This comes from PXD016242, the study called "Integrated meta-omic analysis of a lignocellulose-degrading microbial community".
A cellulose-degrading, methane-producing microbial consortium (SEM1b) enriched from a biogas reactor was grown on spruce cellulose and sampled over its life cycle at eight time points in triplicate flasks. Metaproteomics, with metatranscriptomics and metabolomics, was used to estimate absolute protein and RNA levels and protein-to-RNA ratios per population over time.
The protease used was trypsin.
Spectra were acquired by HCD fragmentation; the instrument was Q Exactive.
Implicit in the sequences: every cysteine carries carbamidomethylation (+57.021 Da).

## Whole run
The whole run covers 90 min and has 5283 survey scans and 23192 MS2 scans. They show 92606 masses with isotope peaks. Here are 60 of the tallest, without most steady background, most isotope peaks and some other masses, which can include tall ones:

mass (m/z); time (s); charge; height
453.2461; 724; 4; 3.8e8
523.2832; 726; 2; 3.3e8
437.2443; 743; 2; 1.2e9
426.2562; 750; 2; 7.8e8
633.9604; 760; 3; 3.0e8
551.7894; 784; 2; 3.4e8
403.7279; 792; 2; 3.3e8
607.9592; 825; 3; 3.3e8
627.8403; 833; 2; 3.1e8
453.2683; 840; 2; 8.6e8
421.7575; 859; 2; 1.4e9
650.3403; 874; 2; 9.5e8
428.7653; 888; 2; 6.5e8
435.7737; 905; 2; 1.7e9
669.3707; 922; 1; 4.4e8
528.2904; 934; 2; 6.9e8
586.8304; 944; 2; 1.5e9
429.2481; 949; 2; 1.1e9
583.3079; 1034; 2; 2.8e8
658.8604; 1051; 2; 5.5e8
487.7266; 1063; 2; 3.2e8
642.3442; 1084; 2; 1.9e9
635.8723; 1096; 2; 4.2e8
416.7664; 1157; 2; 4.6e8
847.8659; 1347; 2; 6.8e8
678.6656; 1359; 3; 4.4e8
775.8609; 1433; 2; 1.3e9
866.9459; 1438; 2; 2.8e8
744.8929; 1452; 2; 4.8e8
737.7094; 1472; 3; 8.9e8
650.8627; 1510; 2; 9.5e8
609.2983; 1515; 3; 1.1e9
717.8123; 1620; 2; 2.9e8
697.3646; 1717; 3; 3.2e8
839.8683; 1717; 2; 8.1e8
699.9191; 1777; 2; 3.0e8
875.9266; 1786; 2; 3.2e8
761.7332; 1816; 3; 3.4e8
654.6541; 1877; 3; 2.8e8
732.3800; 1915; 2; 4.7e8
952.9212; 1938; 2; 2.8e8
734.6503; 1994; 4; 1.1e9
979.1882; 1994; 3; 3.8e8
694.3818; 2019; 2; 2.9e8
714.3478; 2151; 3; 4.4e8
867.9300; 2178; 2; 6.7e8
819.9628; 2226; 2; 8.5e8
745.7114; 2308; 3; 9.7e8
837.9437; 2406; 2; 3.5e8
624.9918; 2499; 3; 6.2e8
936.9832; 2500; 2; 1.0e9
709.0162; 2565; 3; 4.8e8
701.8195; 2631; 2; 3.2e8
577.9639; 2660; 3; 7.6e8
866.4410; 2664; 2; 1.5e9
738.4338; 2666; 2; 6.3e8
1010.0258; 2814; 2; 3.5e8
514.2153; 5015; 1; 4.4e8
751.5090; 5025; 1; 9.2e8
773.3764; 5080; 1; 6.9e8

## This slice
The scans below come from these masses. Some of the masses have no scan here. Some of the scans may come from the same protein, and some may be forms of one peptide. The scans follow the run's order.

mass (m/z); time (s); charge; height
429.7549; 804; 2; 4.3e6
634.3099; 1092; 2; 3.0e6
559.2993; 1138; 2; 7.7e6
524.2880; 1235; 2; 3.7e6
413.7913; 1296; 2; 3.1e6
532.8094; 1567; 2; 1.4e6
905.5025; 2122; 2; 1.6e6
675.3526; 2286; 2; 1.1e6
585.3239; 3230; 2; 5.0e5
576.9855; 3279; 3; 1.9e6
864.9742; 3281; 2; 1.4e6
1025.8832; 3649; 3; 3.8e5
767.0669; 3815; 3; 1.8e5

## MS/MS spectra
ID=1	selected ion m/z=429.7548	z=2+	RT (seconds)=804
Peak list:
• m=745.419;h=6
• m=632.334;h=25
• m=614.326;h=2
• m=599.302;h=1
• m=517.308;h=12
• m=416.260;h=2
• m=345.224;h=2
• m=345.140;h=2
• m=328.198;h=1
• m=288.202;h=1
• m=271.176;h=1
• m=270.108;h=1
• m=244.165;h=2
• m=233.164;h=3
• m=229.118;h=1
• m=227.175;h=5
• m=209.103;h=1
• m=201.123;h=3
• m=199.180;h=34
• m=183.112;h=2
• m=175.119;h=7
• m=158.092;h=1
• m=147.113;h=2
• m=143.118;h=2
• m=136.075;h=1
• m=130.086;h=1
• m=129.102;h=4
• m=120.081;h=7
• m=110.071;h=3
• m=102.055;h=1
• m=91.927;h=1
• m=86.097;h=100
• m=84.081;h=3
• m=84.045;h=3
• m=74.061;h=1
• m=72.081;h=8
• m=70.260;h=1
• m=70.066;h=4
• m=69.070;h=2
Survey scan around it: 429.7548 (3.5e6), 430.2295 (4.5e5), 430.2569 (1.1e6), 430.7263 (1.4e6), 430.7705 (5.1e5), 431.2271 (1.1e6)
Best hit: IIDTAGIR
ID confidence: probable, 85%
Not ruled out: LIDTAGLR, outside chance, 15%
Mass alone cannot separate the I and L versions.
Protein: tRNA modification GTPase MnmE (mnmE, A3DHY8, Acetivibrio thermocellus)
Identified fragments under the best match: 74.06 = immonium T, 86.10 = immonium L/I, 158.09 = y1-NH3, 175.12 = y1, 199.18 = a2, 201.12 = internal-ID-CO, 227.18 = b2, 229.12 = internal-ID, 271.18 = y2-NH3, 288.20 = y2, 328.20 = y3-NH3, 345.14 = internal-DTAG, 345.22 = y3, 416.26 = y4, 517.31 = y5, 614.33 = y6-H2O, 632.33 = y6, 745.42 = y7

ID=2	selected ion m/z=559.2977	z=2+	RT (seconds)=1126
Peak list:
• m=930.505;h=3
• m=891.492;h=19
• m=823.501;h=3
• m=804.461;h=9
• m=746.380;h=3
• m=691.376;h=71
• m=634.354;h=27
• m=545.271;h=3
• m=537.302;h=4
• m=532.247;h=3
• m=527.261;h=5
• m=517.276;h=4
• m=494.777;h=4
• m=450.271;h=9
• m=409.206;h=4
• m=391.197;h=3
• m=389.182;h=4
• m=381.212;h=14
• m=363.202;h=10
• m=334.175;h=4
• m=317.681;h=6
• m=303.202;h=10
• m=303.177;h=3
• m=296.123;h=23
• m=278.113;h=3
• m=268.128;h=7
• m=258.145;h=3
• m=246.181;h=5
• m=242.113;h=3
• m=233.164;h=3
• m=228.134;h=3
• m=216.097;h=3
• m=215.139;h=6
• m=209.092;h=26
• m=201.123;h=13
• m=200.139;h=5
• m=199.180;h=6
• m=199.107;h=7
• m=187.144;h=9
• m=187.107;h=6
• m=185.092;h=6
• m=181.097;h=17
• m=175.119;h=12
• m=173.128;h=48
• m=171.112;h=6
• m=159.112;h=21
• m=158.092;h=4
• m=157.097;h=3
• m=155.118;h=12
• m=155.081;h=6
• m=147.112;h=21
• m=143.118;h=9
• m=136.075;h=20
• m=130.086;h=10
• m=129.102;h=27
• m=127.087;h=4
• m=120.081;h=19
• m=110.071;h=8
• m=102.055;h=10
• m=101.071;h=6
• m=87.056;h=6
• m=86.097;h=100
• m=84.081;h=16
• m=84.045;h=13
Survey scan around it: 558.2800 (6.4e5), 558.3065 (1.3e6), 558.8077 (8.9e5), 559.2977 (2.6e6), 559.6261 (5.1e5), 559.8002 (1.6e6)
Best hit: EPSLGPSFGVK
ID confidence: secure, 99%
Protein: Formate--tetrahydrofolate ligase (fhs, A0A1H2Q1R0, Tepidimicrobium xylanilyticum)
Identified fragments: 84.05 = immonium E-H2O, 84.08 = immonium K-NH3, 86.10 = immonium L/I, 102.06 = a1, 120.08 = immonium F, 127.09 = internal-GP-CO, 129.10 = y1-H2O, 130.09 = y1-NH3, 143.12 = internal-LG-CO, 147.11 = y1, 155.08 = internal-GP, 157.10 = internal-GV, 171.11 = internal-LG, 173.13 = internal-SL-CO, 185.09 = internal-PS, 199.11 = a2, 201.12 = internal-SL, 209.09 = b2-H2O, 242.11 = internal-GPS, 246.18 = y2, 258.15 = internal-SLG, 296.12 = b3-H2O, 303.20 = y3, 317.68 = y6++, 389.18 = internal-GPSF, 391.20 = internal-SFGV, 409.21 = b4-H2O, 450.27 = y4, 494.78 = y10++, 537.30 = y5, 634.35 = y6, 691.38 = y7, 804.46 = y8, 891.49 = y9

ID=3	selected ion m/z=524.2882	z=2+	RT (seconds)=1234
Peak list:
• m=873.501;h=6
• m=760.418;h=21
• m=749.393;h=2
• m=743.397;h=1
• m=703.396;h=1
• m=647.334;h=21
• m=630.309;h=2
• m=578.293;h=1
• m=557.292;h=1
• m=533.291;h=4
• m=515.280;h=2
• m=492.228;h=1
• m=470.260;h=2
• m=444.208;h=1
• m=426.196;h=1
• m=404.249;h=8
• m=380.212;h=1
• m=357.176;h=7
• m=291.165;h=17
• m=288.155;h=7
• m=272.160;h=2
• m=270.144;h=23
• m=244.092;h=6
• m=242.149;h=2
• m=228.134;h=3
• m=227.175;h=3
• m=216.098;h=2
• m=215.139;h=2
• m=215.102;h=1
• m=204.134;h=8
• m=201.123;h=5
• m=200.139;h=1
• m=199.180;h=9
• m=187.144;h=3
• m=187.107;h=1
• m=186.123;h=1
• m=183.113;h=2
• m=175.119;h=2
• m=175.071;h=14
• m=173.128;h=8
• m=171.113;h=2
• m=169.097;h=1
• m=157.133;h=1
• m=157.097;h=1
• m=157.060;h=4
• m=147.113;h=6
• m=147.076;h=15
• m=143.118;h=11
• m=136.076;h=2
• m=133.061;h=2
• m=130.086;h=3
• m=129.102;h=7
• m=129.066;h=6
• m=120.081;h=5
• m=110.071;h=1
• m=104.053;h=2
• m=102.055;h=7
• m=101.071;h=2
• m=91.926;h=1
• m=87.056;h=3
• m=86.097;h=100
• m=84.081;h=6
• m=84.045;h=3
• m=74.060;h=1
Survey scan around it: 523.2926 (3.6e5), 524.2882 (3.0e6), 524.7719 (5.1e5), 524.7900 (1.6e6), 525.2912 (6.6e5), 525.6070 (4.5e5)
Best hit: SSLLNELSGK
ID confidence: secure, 99%
Protein: tRNA modification GTPase MnmE (mnmE, A3DHY8, Acetivibrio thermocellus)
Identified fragments: 84.05 = immonium E-H2O, 84.08 = immonium K-NH3, 86.10 = immonium L/I, 87.06 = immonium N, 102.06 = immonium E, 129.10 = y1-H2O, 130.09 = y1-NH3, 147.08 = a2, 147.11 = y1, 157.06 = b2-H2O, 173.13 = internal-SL-CO, 175.07 = b2, 183.11 = internal-SL-H2O, 186.12 = y2-H2O, 187.11 = y2-NH3, 199.18 = internal-LL-CO, 200.14 = internal-LN-CO, 201.12 = internal-SL, 204.13 = y2, 216.10 = internal-NE-CO, 227.18 = internal-LL, 228.13 = internal-LN, 244.09 = internal-NE, 270.14 = b3-H2O, 288.16 = b3, 291.17 = y3, 357.18 = internal-LNE, 404.25 = y4, 444.21 = internal-NELS, 470.26 = internal-LLNE, 515.28 = b5, 533.29 = y5, 630.31 = y6-NH3, 647.33 = y6, 743.40 = y7-NH3, 760.42 = y7, 873.50 = y8

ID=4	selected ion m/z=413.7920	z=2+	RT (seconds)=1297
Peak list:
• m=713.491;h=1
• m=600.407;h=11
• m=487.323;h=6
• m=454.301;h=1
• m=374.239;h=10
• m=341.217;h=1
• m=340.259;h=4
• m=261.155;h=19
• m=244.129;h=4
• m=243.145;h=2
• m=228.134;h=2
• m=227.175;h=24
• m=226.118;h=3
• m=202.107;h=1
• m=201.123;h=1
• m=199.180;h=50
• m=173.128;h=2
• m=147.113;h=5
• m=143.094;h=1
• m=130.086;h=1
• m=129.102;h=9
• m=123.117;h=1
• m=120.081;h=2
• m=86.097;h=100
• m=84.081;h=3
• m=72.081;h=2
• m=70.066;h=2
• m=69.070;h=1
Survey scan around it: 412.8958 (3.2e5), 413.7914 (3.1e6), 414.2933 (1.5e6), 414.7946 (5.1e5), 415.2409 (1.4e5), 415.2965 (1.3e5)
Best hit: LIILINK
ID confidence: probable, 95%
Protein: tRNA modification GTPase MnmE (mnmE, A3DHY8, Acetivibrio thermocellus)
Identified fragments: 84.08 = immonium K-NH3, 86.10 = immonium L/I, 129.10 = y1-H2O, 130.09 = y1-NH3, 147.11 = y1, 199.18 = a2, 227.18 = b2, 228.13 = internal-IN, 243.15 = y2-H2O, 244.13 = y2-NH3, 261.16 = y2, 340.26 = b3, 341.22 = internal-LIN, 374.24 = y3, 454.30 = internal-ILIN, 487.32 = y4, 600.41 = y5, 713.49 = y6

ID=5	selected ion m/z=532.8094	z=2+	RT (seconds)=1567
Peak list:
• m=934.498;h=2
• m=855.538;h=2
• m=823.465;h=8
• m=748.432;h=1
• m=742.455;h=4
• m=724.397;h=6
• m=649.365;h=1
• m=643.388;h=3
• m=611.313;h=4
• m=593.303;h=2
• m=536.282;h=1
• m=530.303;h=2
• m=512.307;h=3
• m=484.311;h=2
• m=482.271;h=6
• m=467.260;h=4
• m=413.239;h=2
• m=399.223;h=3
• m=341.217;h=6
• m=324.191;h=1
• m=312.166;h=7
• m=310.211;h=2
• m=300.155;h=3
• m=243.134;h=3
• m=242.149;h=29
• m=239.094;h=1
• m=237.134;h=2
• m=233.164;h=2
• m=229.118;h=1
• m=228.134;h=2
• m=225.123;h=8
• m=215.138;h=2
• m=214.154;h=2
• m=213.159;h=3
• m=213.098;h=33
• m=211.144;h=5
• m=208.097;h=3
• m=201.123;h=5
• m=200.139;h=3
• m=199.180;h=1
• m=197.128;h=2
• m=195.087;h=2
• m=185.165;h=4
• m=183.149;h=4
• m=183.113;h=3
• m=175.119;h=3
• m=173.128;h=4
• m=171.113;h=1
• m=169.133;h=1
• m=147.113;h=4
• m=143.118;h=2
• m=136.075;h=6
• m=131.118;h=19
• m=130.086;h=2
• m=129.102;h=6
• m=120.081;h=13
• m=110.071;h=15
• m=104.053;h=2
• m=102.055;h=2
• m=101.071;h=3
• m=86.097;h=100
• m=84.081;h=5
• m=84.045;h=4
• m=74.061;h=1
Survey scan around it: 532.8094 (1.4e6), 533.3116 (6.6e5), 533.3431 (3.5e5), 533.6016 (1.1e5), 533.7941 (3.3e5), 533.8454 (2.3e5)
Best hit: IQVLEGLVHG
ID confidence: secure, 99%
Protein: ABC-type multidrug/protein/lipid transport system, ATPase component (mdlB, B5Y9G9, Coprothermobacter proteolyticus)
Identified fragments: 84.05 = immonium E-H2O, 86.10 = immonium L/I, 101.07 = immonium Q, 102.06 = immonium E, 110.07 = immonium H, 143.12 = internal-GL-CO, 171.11 = internal-GL, 185.17 = internal-VL-CO, 195.09 = y2-H2O, 200.14 = internal-QV-CO, 213.10 = y2, 213.16 = internal-VL, 214.15 = a2, 215.14 = internal-LE-CO, 225.12 = b2-NH3, 228.13 = internal-QV, 237.13 = internal-VH, 242.15 = b2, 243.13 = internal-LE, 300.16 = internal-LEG, 312.17 = y3, 324.19 = b3-NH3, 341.22 = b3, 399.22 = internal-VLEG, 413.24 = internal-LEGL, 467.26 = y9-H2O++, 482.27 = y5, 593.30 = y6-H2O, 611.31 = y6, 724.40 = y7, 823.47 = y8, 934.50 = y9-NH3
Probably mixed in: LPIVLAAVNR, 2+, precursor 533.34. Ions: 175.12 = y1, 211.14 = b2, 530.30 = y5, 643.39 = y6, 742.46 = y7, 855.54 = y8

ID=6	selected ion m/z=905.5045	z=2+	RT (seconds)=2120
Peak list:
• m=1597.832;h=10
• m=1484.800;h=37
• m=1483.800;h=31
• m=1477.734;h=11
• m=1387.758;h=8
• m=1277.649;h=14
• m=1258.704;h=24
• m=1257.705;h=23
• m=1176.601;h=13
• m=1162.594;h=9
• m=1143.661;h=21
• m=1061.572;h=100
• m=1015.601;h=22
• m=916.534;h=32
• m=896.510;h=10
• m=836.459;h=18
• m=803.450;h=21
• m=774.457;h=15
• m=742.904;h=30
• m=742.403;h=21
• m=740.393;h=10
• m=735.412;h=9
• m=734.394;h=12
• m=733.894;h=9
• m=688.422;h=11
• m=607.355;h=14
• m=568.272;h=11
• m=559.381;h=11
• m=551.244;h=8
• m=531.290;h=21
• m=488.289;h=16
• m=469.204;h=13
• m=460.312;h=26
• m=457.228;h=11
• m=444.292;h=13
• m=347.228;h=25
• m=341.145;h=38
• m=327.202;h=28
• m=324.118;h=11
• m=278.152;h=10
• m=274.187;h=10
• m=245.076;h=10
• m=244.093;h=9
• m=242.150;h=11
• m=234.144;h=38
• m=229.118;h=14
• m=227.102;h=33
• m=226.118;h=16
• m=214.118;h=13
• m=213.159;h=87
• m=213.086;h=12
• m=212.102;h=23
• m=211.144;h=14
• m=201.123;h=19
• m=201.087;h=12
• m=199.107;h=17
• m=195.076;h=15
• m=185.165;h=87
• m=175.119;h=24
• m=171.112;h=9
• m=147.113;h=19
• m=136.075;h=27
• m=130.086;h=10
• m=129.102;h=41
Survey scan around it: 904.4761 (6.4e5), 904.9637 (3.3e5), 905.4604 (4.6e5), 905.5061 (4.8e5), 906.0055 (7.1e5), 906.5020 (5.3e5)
Best hit: IVNPENGAVLDEVLLSK
ID confidence: secure, 99%
Protein: tRNA modification GTPase MnmE (mnmE, A3DHY8, Acetivibrio thermocellus)
Identified fragments: 129.10 = y1-H2O, 130.09 = y1-NH3, 147.11 = y1, 171.11 = internal-AV, 185.17 = a2, 199.11 = internal-PE-CO, 201.12 = internal-LS, 212.10 = internal-NP, 213.16 = b2, 214.12 = internal-VN, 227.10 = internal-PE, 229.12 = internal-LD, 234.14 = y2, 244.09 = internal-EN, 245.08 = internal-DE, 327.20 = b3, 341.15 = internal-NPE, 347.23 = y3, 457.23 = internal-VLDE, 460.31 = y4, 469.20 = internal-PENGA, 559.38 = y5, 568.27 = internal-PENGAV, 688.42 = y6, 733.89 = y14-NH3++, 734.39 = y14-NH3++ M+1, 742.40 = y14++, 742.90 = y14++ M+1, 803.45 = y7, 916.53 = y8, 1015.60 = y9, 1143.66 = y11, 1257.71 = y12, 1258.70 = y12 M+1, 1483.80 = y14, 1484.80 = y14 M+1, 1597.83 = y15
Probably mixed in: IVLQGNDIESAVAETDPQTQYGIVR, 3+, precursor 906.13. Ions: 175.12 = y1, 274.19 = y2, 444.29 = y4, 607.36 = y5, 735.41 = y6, 740.39 = b7, 836.46 = y7, 1061.57 = y9, 1176.60 = y10, 1277.65 = y11, 1477.73 = y13

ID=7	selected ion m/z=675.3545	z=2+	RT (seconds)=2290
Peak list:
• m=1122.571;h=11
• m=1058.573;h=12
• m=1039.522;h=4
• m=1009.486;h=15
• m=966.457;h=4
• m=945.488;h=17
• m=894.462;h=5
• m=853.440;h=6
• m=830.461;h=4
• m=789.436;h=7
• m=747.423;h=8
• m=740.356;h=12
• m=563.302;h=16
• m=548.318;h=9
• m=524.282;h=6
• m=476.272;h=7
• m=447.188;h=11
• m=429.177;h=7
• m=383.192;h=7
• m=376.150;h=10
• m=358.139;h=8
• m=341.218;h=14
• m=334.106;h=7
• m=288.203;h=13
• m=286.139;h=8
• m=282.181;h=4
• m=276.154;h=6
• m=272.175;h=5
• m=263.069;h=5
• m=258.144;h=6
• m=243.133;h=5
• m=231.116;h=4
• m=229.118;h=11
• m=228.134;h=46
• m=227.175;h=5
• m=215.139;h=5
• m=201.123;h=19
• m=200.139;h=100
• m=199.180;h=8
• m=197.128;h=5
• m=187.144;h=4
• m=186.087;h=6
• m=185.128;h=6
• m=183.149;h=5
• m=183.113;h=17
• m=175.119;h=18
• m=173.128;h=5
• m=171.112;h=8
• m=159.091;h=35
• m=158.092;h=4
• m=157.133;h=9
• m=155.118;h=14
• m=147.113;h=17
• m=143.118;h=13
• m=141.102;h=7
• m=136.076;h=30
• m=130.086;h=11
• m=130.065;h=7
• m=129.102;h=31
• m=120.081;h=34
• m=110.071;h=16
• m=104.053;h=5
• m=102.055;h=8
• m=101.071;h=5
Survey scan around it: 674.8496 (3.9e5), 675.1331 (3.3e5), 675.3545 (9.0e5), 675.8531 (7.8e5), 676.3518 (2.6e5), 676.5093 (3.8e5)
Best hit: NLIDM[Oxidation]AISSIEK
ID confidence: secure, 99%
Protein: tRNA modification GTPase MnmE (mnmE, A3DHY8, Acetivibrio thermocellus)
Identified fragments: 102.06 = immonium E, 104.05 = immonium M, 129.10 = y1-H2O, 130.09 = y1-NH3, 147.11 = y1, 200.14 = a2, 228.13 = b2, 258.14 = y2-H2O, 276.15 = y2, 334.11 = internal-DM[Oxidation]A, 341.22 = b3, 447.19 = internal-IDM[Oxidation]A, 476.27 = y4, 563.30 = y5, 747.42 = y7, 830.46 = y8-CH4SO, 894.46 = y8, 945.49 = y9-CH4SO, 1009.49 = y9, 1058.57 = y10-CH4SO, 1122.57 = y10

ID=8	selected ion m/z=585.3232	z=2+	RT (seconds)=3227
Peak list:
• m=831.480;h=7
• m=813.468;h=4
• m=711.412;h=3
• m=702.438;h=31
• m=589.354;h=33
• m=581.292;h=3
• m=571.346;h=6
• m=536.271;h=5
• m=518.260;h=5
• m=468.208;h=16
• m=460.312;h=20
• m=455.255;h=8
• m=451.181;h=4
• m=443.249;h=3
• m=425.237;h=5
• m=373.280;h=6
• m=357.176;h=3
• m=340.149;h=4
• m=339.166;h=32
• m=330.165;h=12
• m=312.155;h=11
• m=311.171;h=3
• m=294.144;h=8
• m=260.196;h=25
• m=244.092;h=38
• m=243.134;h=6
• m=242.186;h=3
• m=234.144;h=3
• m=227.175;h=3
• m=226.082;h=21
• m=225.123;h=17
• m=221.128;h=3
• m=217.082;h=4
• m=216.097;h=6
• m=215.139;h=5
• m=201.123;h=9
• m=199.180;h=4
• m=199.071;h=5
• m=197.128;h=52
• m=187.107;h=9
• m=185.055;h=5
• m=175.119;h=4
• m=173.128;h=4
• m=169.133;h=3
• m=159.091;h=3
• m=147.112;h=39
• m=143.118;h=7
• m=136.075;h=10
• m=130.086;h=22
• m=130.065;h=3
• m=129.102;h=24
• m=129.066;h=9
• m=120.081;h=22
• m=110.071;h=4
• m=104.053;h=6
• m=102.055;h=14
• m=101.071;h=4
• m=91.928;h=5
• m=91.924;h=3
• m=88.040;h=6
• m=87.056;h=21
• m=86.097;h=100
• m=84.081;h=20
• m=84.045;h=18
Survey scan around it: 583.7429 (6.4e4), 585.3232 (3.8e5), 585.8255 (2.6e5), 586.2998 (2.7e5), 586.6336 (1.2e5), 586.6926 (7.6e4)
Best hit: [Gln->pyro-Glu]-QINEIESLLK
ID confidence: secure, 99%
Protein: tRNA modification GTPase MnmE (mnmE, A3DHY8, Acetivibrio thermocellus)
Identified fragments: 84.05 = a1, 84.08 = immonium K-NH3, 86.10 = immonium L/I, 87.06 = immonium N, 101.07 = immonium Q, 102.06 = immonium E, 129.10 = y1-H2O, 130.09 = y1-NH3, 147.11 = y1, 173.13 = internal-SL-CO, 197.13 = a2, 199.07 = internal-ES-H2O, 199.18 = internal-LL-CO, 201.12 = internal-SL, 215.14 = internal-EI-CO, 216.10 = internal-NE-CO, 217.08 = internal-ES, 225.12 = b2, 226.08 = internal-NE-H2O, 227.18 = internal-LL, 242.19 = y2-H2O, 243.13 = internal-EI, 244.09 = internal-NE, 260.20 = y2, 311.17 = a3, 312.16 = internal-IES-H2O, 330.17 = internal-IES, 339.17 = b3, 357.18 = internal-INE, 373.28 = y3, 443.25 = internal-IESL, 451.18 = b4-NH3, 460.31 = y4, 468.21 = b4, 571.35 = y5-H2O, 581.29 = b5, 589.35 = y5, 702.44 = y6, 813.47 = y7-H2O, 831.48 = y7

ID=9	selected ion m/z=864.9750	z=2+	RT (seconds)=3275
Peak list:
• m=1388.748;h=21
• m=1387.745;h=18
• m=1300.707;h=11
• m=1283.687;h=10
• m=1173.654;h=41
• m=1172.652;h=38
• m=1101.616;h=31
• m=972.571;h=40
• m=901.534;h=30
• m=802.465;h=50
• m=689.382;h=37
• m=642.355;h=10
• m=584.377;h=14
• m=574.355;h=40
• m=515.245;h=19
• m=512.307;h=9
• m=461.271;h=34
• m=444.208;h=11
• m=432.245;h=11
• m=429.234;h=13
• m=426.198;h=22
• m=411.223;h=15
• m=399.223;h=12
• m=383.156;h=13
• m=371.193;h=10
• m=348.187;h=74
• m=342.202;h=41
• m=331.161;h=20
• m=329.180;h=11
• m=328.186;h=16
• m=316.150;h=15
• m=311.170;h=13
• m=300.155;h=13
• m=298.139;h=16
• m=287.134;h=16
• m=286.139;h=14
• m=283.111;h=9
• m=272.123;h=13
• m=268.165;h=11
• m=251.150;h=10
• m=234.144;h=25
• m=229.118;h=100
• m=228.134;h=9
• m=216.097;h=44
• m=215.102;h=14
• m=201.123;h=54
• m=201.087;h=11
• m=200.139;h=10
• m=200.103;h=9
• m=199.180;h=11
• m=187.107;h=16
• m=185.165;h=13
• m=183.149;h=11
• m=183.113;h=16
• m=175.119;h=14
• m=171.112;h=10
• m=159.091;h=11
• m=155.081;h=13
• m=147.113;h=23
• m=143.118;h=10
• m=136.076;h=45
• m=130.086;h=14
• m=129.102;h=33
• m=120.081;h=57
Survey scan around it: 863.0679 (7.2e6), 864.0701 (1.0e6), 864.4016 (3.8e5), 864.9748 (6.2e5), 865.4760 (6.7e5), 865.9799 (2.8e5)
Best hit: IDLSQAEAVIDLINSK
ID confidence: secure, 99%
Protein: tRNA modification GTPase MnmE (mnmE, A3DHY8, Acetivibrio thermocellus)
Identified fragments: 129.10 = y1-H2O, 130.09 = y1-NH3, 143.12 = internal-AV-CO, 147.11 = y1, 171.11 = internal-AV, 200.10 = internal-QA, 200.14 = internal-IN-CO, 201.09 = internal-AE, 201.12 = a2, 216.10 = internal-SQ, 228.13 = internal-IN, 229.12 = b2, 234.14 = y2, 272.12 = internal-AEA, 287.13 = internal-SQA, 298.14 = internal-DLS-H2O, 300.16 = internal-EAV, 311.17 = internal-LSQ-H2O, 316.15 = internal-DLS, 328.19 = internal-VID, 329.18 = internal-LSQ, 331.16 = y3-NH3, 342.20 = b3, 348.19 = y3, 371.19 = internal-AEAV, 399.22 = internal-AVID, 411.22 = b4-H2O, 429.23 = b4, 444.21 = internal-DLSQ, 461.27 = y4, 574.36 = y5, 689.38 = y6, 802.47 = y7, 901.53 = y8, 972.57 = y9, 1101.62 = y10, 1172.65 = y11, 1173.65 = y11 M+1, 1283.69 = y12-NH3, 1300.71 = y12, 1387.75 = y13, 1388.75 = y13 M+1

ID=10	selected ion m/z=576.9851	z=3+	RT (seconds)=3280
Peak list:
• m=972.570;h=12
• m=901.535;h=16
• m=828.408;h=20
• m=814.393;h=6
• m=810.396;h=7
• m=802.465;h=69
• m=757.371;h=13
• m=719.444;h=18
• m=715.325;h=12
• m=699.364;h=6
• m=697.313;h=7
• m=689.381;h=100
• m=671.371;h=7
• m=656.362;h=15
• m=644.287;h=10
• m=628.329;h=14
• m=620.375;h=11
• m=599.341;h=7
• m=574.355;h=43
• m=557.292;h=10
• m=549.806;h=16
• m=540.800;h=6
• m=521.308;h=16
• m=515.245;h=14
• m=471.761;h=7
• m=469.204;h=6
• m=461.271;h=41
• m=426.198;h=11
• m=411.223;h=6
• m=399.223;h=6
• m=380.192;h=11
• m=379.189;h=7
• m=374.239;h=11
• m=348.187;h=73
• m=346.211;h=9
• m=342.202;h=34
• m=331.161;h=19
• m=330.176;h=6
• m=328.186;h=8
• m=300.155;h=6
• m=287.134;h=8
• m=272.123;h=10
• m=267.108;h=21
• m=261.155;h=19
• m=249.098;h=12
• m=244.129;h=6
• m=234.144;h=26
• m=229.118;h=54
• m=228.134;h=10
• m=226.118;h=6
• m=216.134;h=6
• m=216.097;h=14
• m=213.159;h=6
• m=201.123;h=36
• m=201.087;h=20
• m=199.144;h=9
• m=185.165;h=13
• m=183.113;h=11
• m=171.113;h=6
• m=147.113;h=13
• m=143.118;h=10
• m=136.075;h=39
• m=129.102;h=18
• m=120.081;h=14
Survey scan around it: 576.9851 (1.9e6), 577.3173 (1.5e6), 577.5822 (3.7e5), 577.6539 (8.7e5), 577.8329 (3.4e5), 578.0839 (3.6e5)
Same neutral mass as scan 9, in a different charge state and at about the same time. Shared peaks include that scan's y2, y3, y4, y5, y6, y7, y8 and y9.
Best hit: IDLSQAEAVIDLINSK
ID confidence: secure, 99%
Protein: tRNA modification GTPase MnmE (mnmE, A3DHY8, Acetivibrio thermocellus)
Identified fragments: 129.10 = y1-H2O, 143.12 = internal-AV-CO, 147.11 = y1, 171.11 = internal-AV, 185.17 = internal-VI-CO, 201.09 = internal-AE, 201.12 = a2, 213.16 = internal-VI, 216.10 = internal-SQ, 216.13 = y2-H2O, 228.13 = internal-IN, 229.12 = b2, 234.14 = y2, 272.12 = internal-AEA, 287.13 = internal-SQA, 300.16 = internal-EAV, 328.19 = internal-VID, 330.18 = y3-H2O, 331.16 = y3-NH3, 342.20 = b3, 348.19 = y3, 399.22 = internal-AVID, 411.22 = b4-H2O, 461.27 = y4, 557.29 = b5, 574.36 = y5, 628.33 = b6, 671.37 = y6-H2O, 689.38 = y6, 757.37 = b7, 802.47 = y7, 810.40 = b8-H2O, 828.41 = b8, 901.54 = y8, 972.57 = y9
Probably mixed in: EHILLAHQVGVNYIVVFLNK, 4+, precursor 577.33. Ions: 261.16 = y2, 267.11 = b2, 374.24 = y3, 380.19 = b3, 521.31 = y4, 620.38 = y5, 719.44 = y6

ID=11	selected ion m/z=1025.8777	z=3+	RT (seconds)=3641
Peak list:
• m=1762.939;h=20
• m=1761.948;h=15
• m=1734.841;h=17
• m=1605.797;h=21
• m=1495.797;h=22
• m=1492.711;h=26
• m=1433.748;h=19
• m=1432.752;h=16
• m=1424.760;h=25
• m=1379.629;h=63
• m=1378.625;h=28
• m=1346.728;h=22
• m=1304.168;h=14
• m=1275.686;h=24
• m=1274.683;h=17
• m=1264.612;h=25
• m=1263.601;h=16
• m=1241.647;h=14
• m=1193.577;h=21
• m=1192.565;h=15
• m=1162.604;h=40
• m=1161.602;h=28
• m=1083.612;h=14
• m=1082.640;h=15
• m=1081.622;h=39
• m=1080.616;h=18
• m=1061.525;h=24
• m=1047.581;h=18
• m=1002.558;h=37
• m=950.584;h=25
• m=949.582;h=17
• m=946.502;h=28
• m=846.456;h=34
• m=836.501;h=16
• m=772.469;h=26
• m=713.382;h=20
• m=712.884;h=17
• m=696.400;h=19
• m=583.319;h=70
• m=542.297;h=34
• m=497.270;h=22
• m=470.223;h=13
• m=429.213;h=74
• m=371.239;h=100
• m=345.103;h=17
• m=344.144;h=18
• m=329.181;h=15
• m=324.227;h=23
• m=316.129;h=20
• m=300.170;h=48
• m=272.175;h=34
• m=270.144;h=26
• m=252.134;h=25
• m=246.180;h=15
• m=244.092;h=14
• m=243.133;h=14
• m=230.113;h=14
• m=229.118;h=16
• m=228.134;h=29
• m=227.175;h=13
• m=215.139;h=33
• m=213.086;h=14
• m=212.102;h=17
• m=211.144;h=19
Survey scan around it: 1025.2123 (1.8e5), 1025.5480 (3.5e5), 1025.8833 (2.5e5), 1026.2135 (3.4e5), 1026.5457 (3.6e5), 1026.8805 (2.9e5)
Best hit: ALLADRPVLMLDDAFSALDTVTEEQLVK isolated at M+2
ID confidence: probable, 90%
Protein: ABC-type multidrug/protein/lipid transport system, ATPase component (mdlB, B5Y9G9, Coprothermobacter proteolyticus)
Identified fragments: 246.18 = y2, 300.17 = y5-NH3++, 836.50 = b8, 846.46 = y7, 949.58 = b9, 950.58 = b9 M+1, 1080.62 = b10, 1081.62 = b10 M+1, 1161.60 = y10, 1162.60 = y10 M+1, 1274.68 = y11, 1275.69 = y11 M+1, 1432.75 = y13, 1433.75 = y13 M+1

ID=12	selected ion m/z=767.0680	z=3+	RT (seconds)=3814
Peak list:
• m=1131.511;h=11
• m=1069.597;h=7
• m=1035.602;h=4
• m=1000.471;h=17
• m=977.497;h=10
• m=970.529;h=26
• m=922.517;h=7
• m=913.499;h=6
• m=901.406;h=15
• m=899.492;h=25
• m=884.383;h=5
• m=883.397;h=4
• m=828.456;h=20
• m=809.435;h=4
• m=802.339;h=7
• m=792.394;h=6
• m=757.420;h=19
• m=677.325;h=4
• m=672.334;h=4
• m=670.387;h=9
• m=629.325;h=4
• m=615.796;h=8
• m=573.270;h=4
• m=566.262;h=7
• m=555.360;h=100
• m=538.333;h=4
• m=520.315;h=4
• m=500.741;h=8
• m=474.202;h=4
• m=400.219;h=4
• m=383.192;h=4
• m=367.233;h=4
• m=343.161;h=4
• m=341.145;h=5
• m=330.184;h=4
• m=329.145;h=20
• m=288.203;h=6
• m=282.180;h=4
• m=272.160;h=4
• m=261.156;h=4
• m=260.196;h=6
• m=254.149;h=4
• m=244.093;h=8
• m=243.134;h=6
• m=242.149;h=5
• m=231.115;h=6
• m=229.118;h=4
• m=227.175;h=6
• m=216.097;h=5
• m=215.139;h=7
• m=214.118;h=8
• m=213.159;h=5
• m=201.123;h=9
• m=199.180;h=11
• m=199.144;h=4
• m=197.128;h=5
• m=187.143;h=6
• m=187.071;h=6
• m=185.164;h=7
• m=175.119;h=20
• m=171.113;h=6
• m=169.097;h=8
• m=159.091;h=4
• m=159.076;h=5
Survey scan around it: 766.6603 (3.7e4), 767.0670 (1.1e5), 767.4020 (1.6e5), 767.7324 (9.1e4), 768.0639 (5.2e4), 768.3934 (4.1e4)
Best hit: VNDVMDQVVMVVAAASDPAIVR
ID confidence: secure, 99%
Protein: ATP synthase subunit alpha (atpA, B5Y829, Coprothermobacter proteolyticus)
Identified fragments: 159.08 = internal-AS, 169.10 = internal-PA, 171.11 = internal-VA, 175.12 = y1, 185.16 = internal-IV-CO, 199.14 = internal-VV, 213.16 = internal-IV, 214.12 = b2, 216.10 = internal-DQ-CO, 231.12 = internal-VM, 242.15 = internal-VAA, 244.09 = internal-DQ, 282.18 = internal-PAI, 329.15 = b3, 330.18 = internal-VVM, 343.16 = internal-DQV, 474.20 = internal-VMDQ, 538.33 = y5-NH3, 555.36 = y5, 670.39 = y6, 757.42 = y7, 802.34 = b7, 828.46 = y8, 883.40 = b8-H2O, 884.38 = b8-NH3, 899.49 = y9, 901.41 = b8, 970.53 = y10, 1000.47 = b9, 1069.60 = y11, 1131.51 = b10

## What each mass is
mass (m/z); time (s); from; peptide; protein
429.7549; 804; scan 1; IIDTAGIR; mnmE
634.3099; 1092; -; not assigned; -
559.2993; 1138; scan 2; EPSLGPSFGVK; fhs
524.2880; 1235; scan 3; SSLLNELSGK; mnmE
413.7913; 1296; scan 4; LIILINK; mnmE
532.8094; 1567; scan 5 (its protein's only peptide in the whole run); IQVLEGLVHG; mdlB (rests on one peptide)
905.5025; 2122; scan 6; IVNPENGAVLDEVLLSK; mnmE
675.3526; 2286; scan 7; NLIDM[Oxidation]AISSIEK; mnmE
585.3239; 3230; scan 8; [Gln->pyro-Glu]-QINEIESLLK; mnmE
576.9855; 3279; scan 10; IDLSQAEAVIDLINSK; mnmE
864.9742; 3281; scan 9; IDLSQAEAVIDLINSK; mnmE
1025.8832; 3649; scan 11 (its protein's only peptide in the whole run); ALLADRPVLMLDDAFSALDTVTEEQLVK isolated at M+2; mdlB (rests on one peptide)
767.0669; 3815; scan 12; VNDVMDQVVMVVAAASDPAIVR; atpA

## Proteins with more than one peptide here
- Scans 1, 3, 4, 6, 7, 8, 9 and 10: 7 peptides of tRNA modification GTPase MnmE (mnmE, A3DHY8, Acetivibrio thermocellus). These scans cover residues 56-72, 126-141, 235-244, 273-280, 330-336, 344-353 and 399-410 of its 459 residues.
- Scans 5 and 11: 2 peptides of ABC-type multidrug/protein/lipid transport system, ATPase component (mdlB, B5Y9G9, Coprothermobacter proteolyticus). These scans cover residues 474-501 and 560-569 of its 569 residues.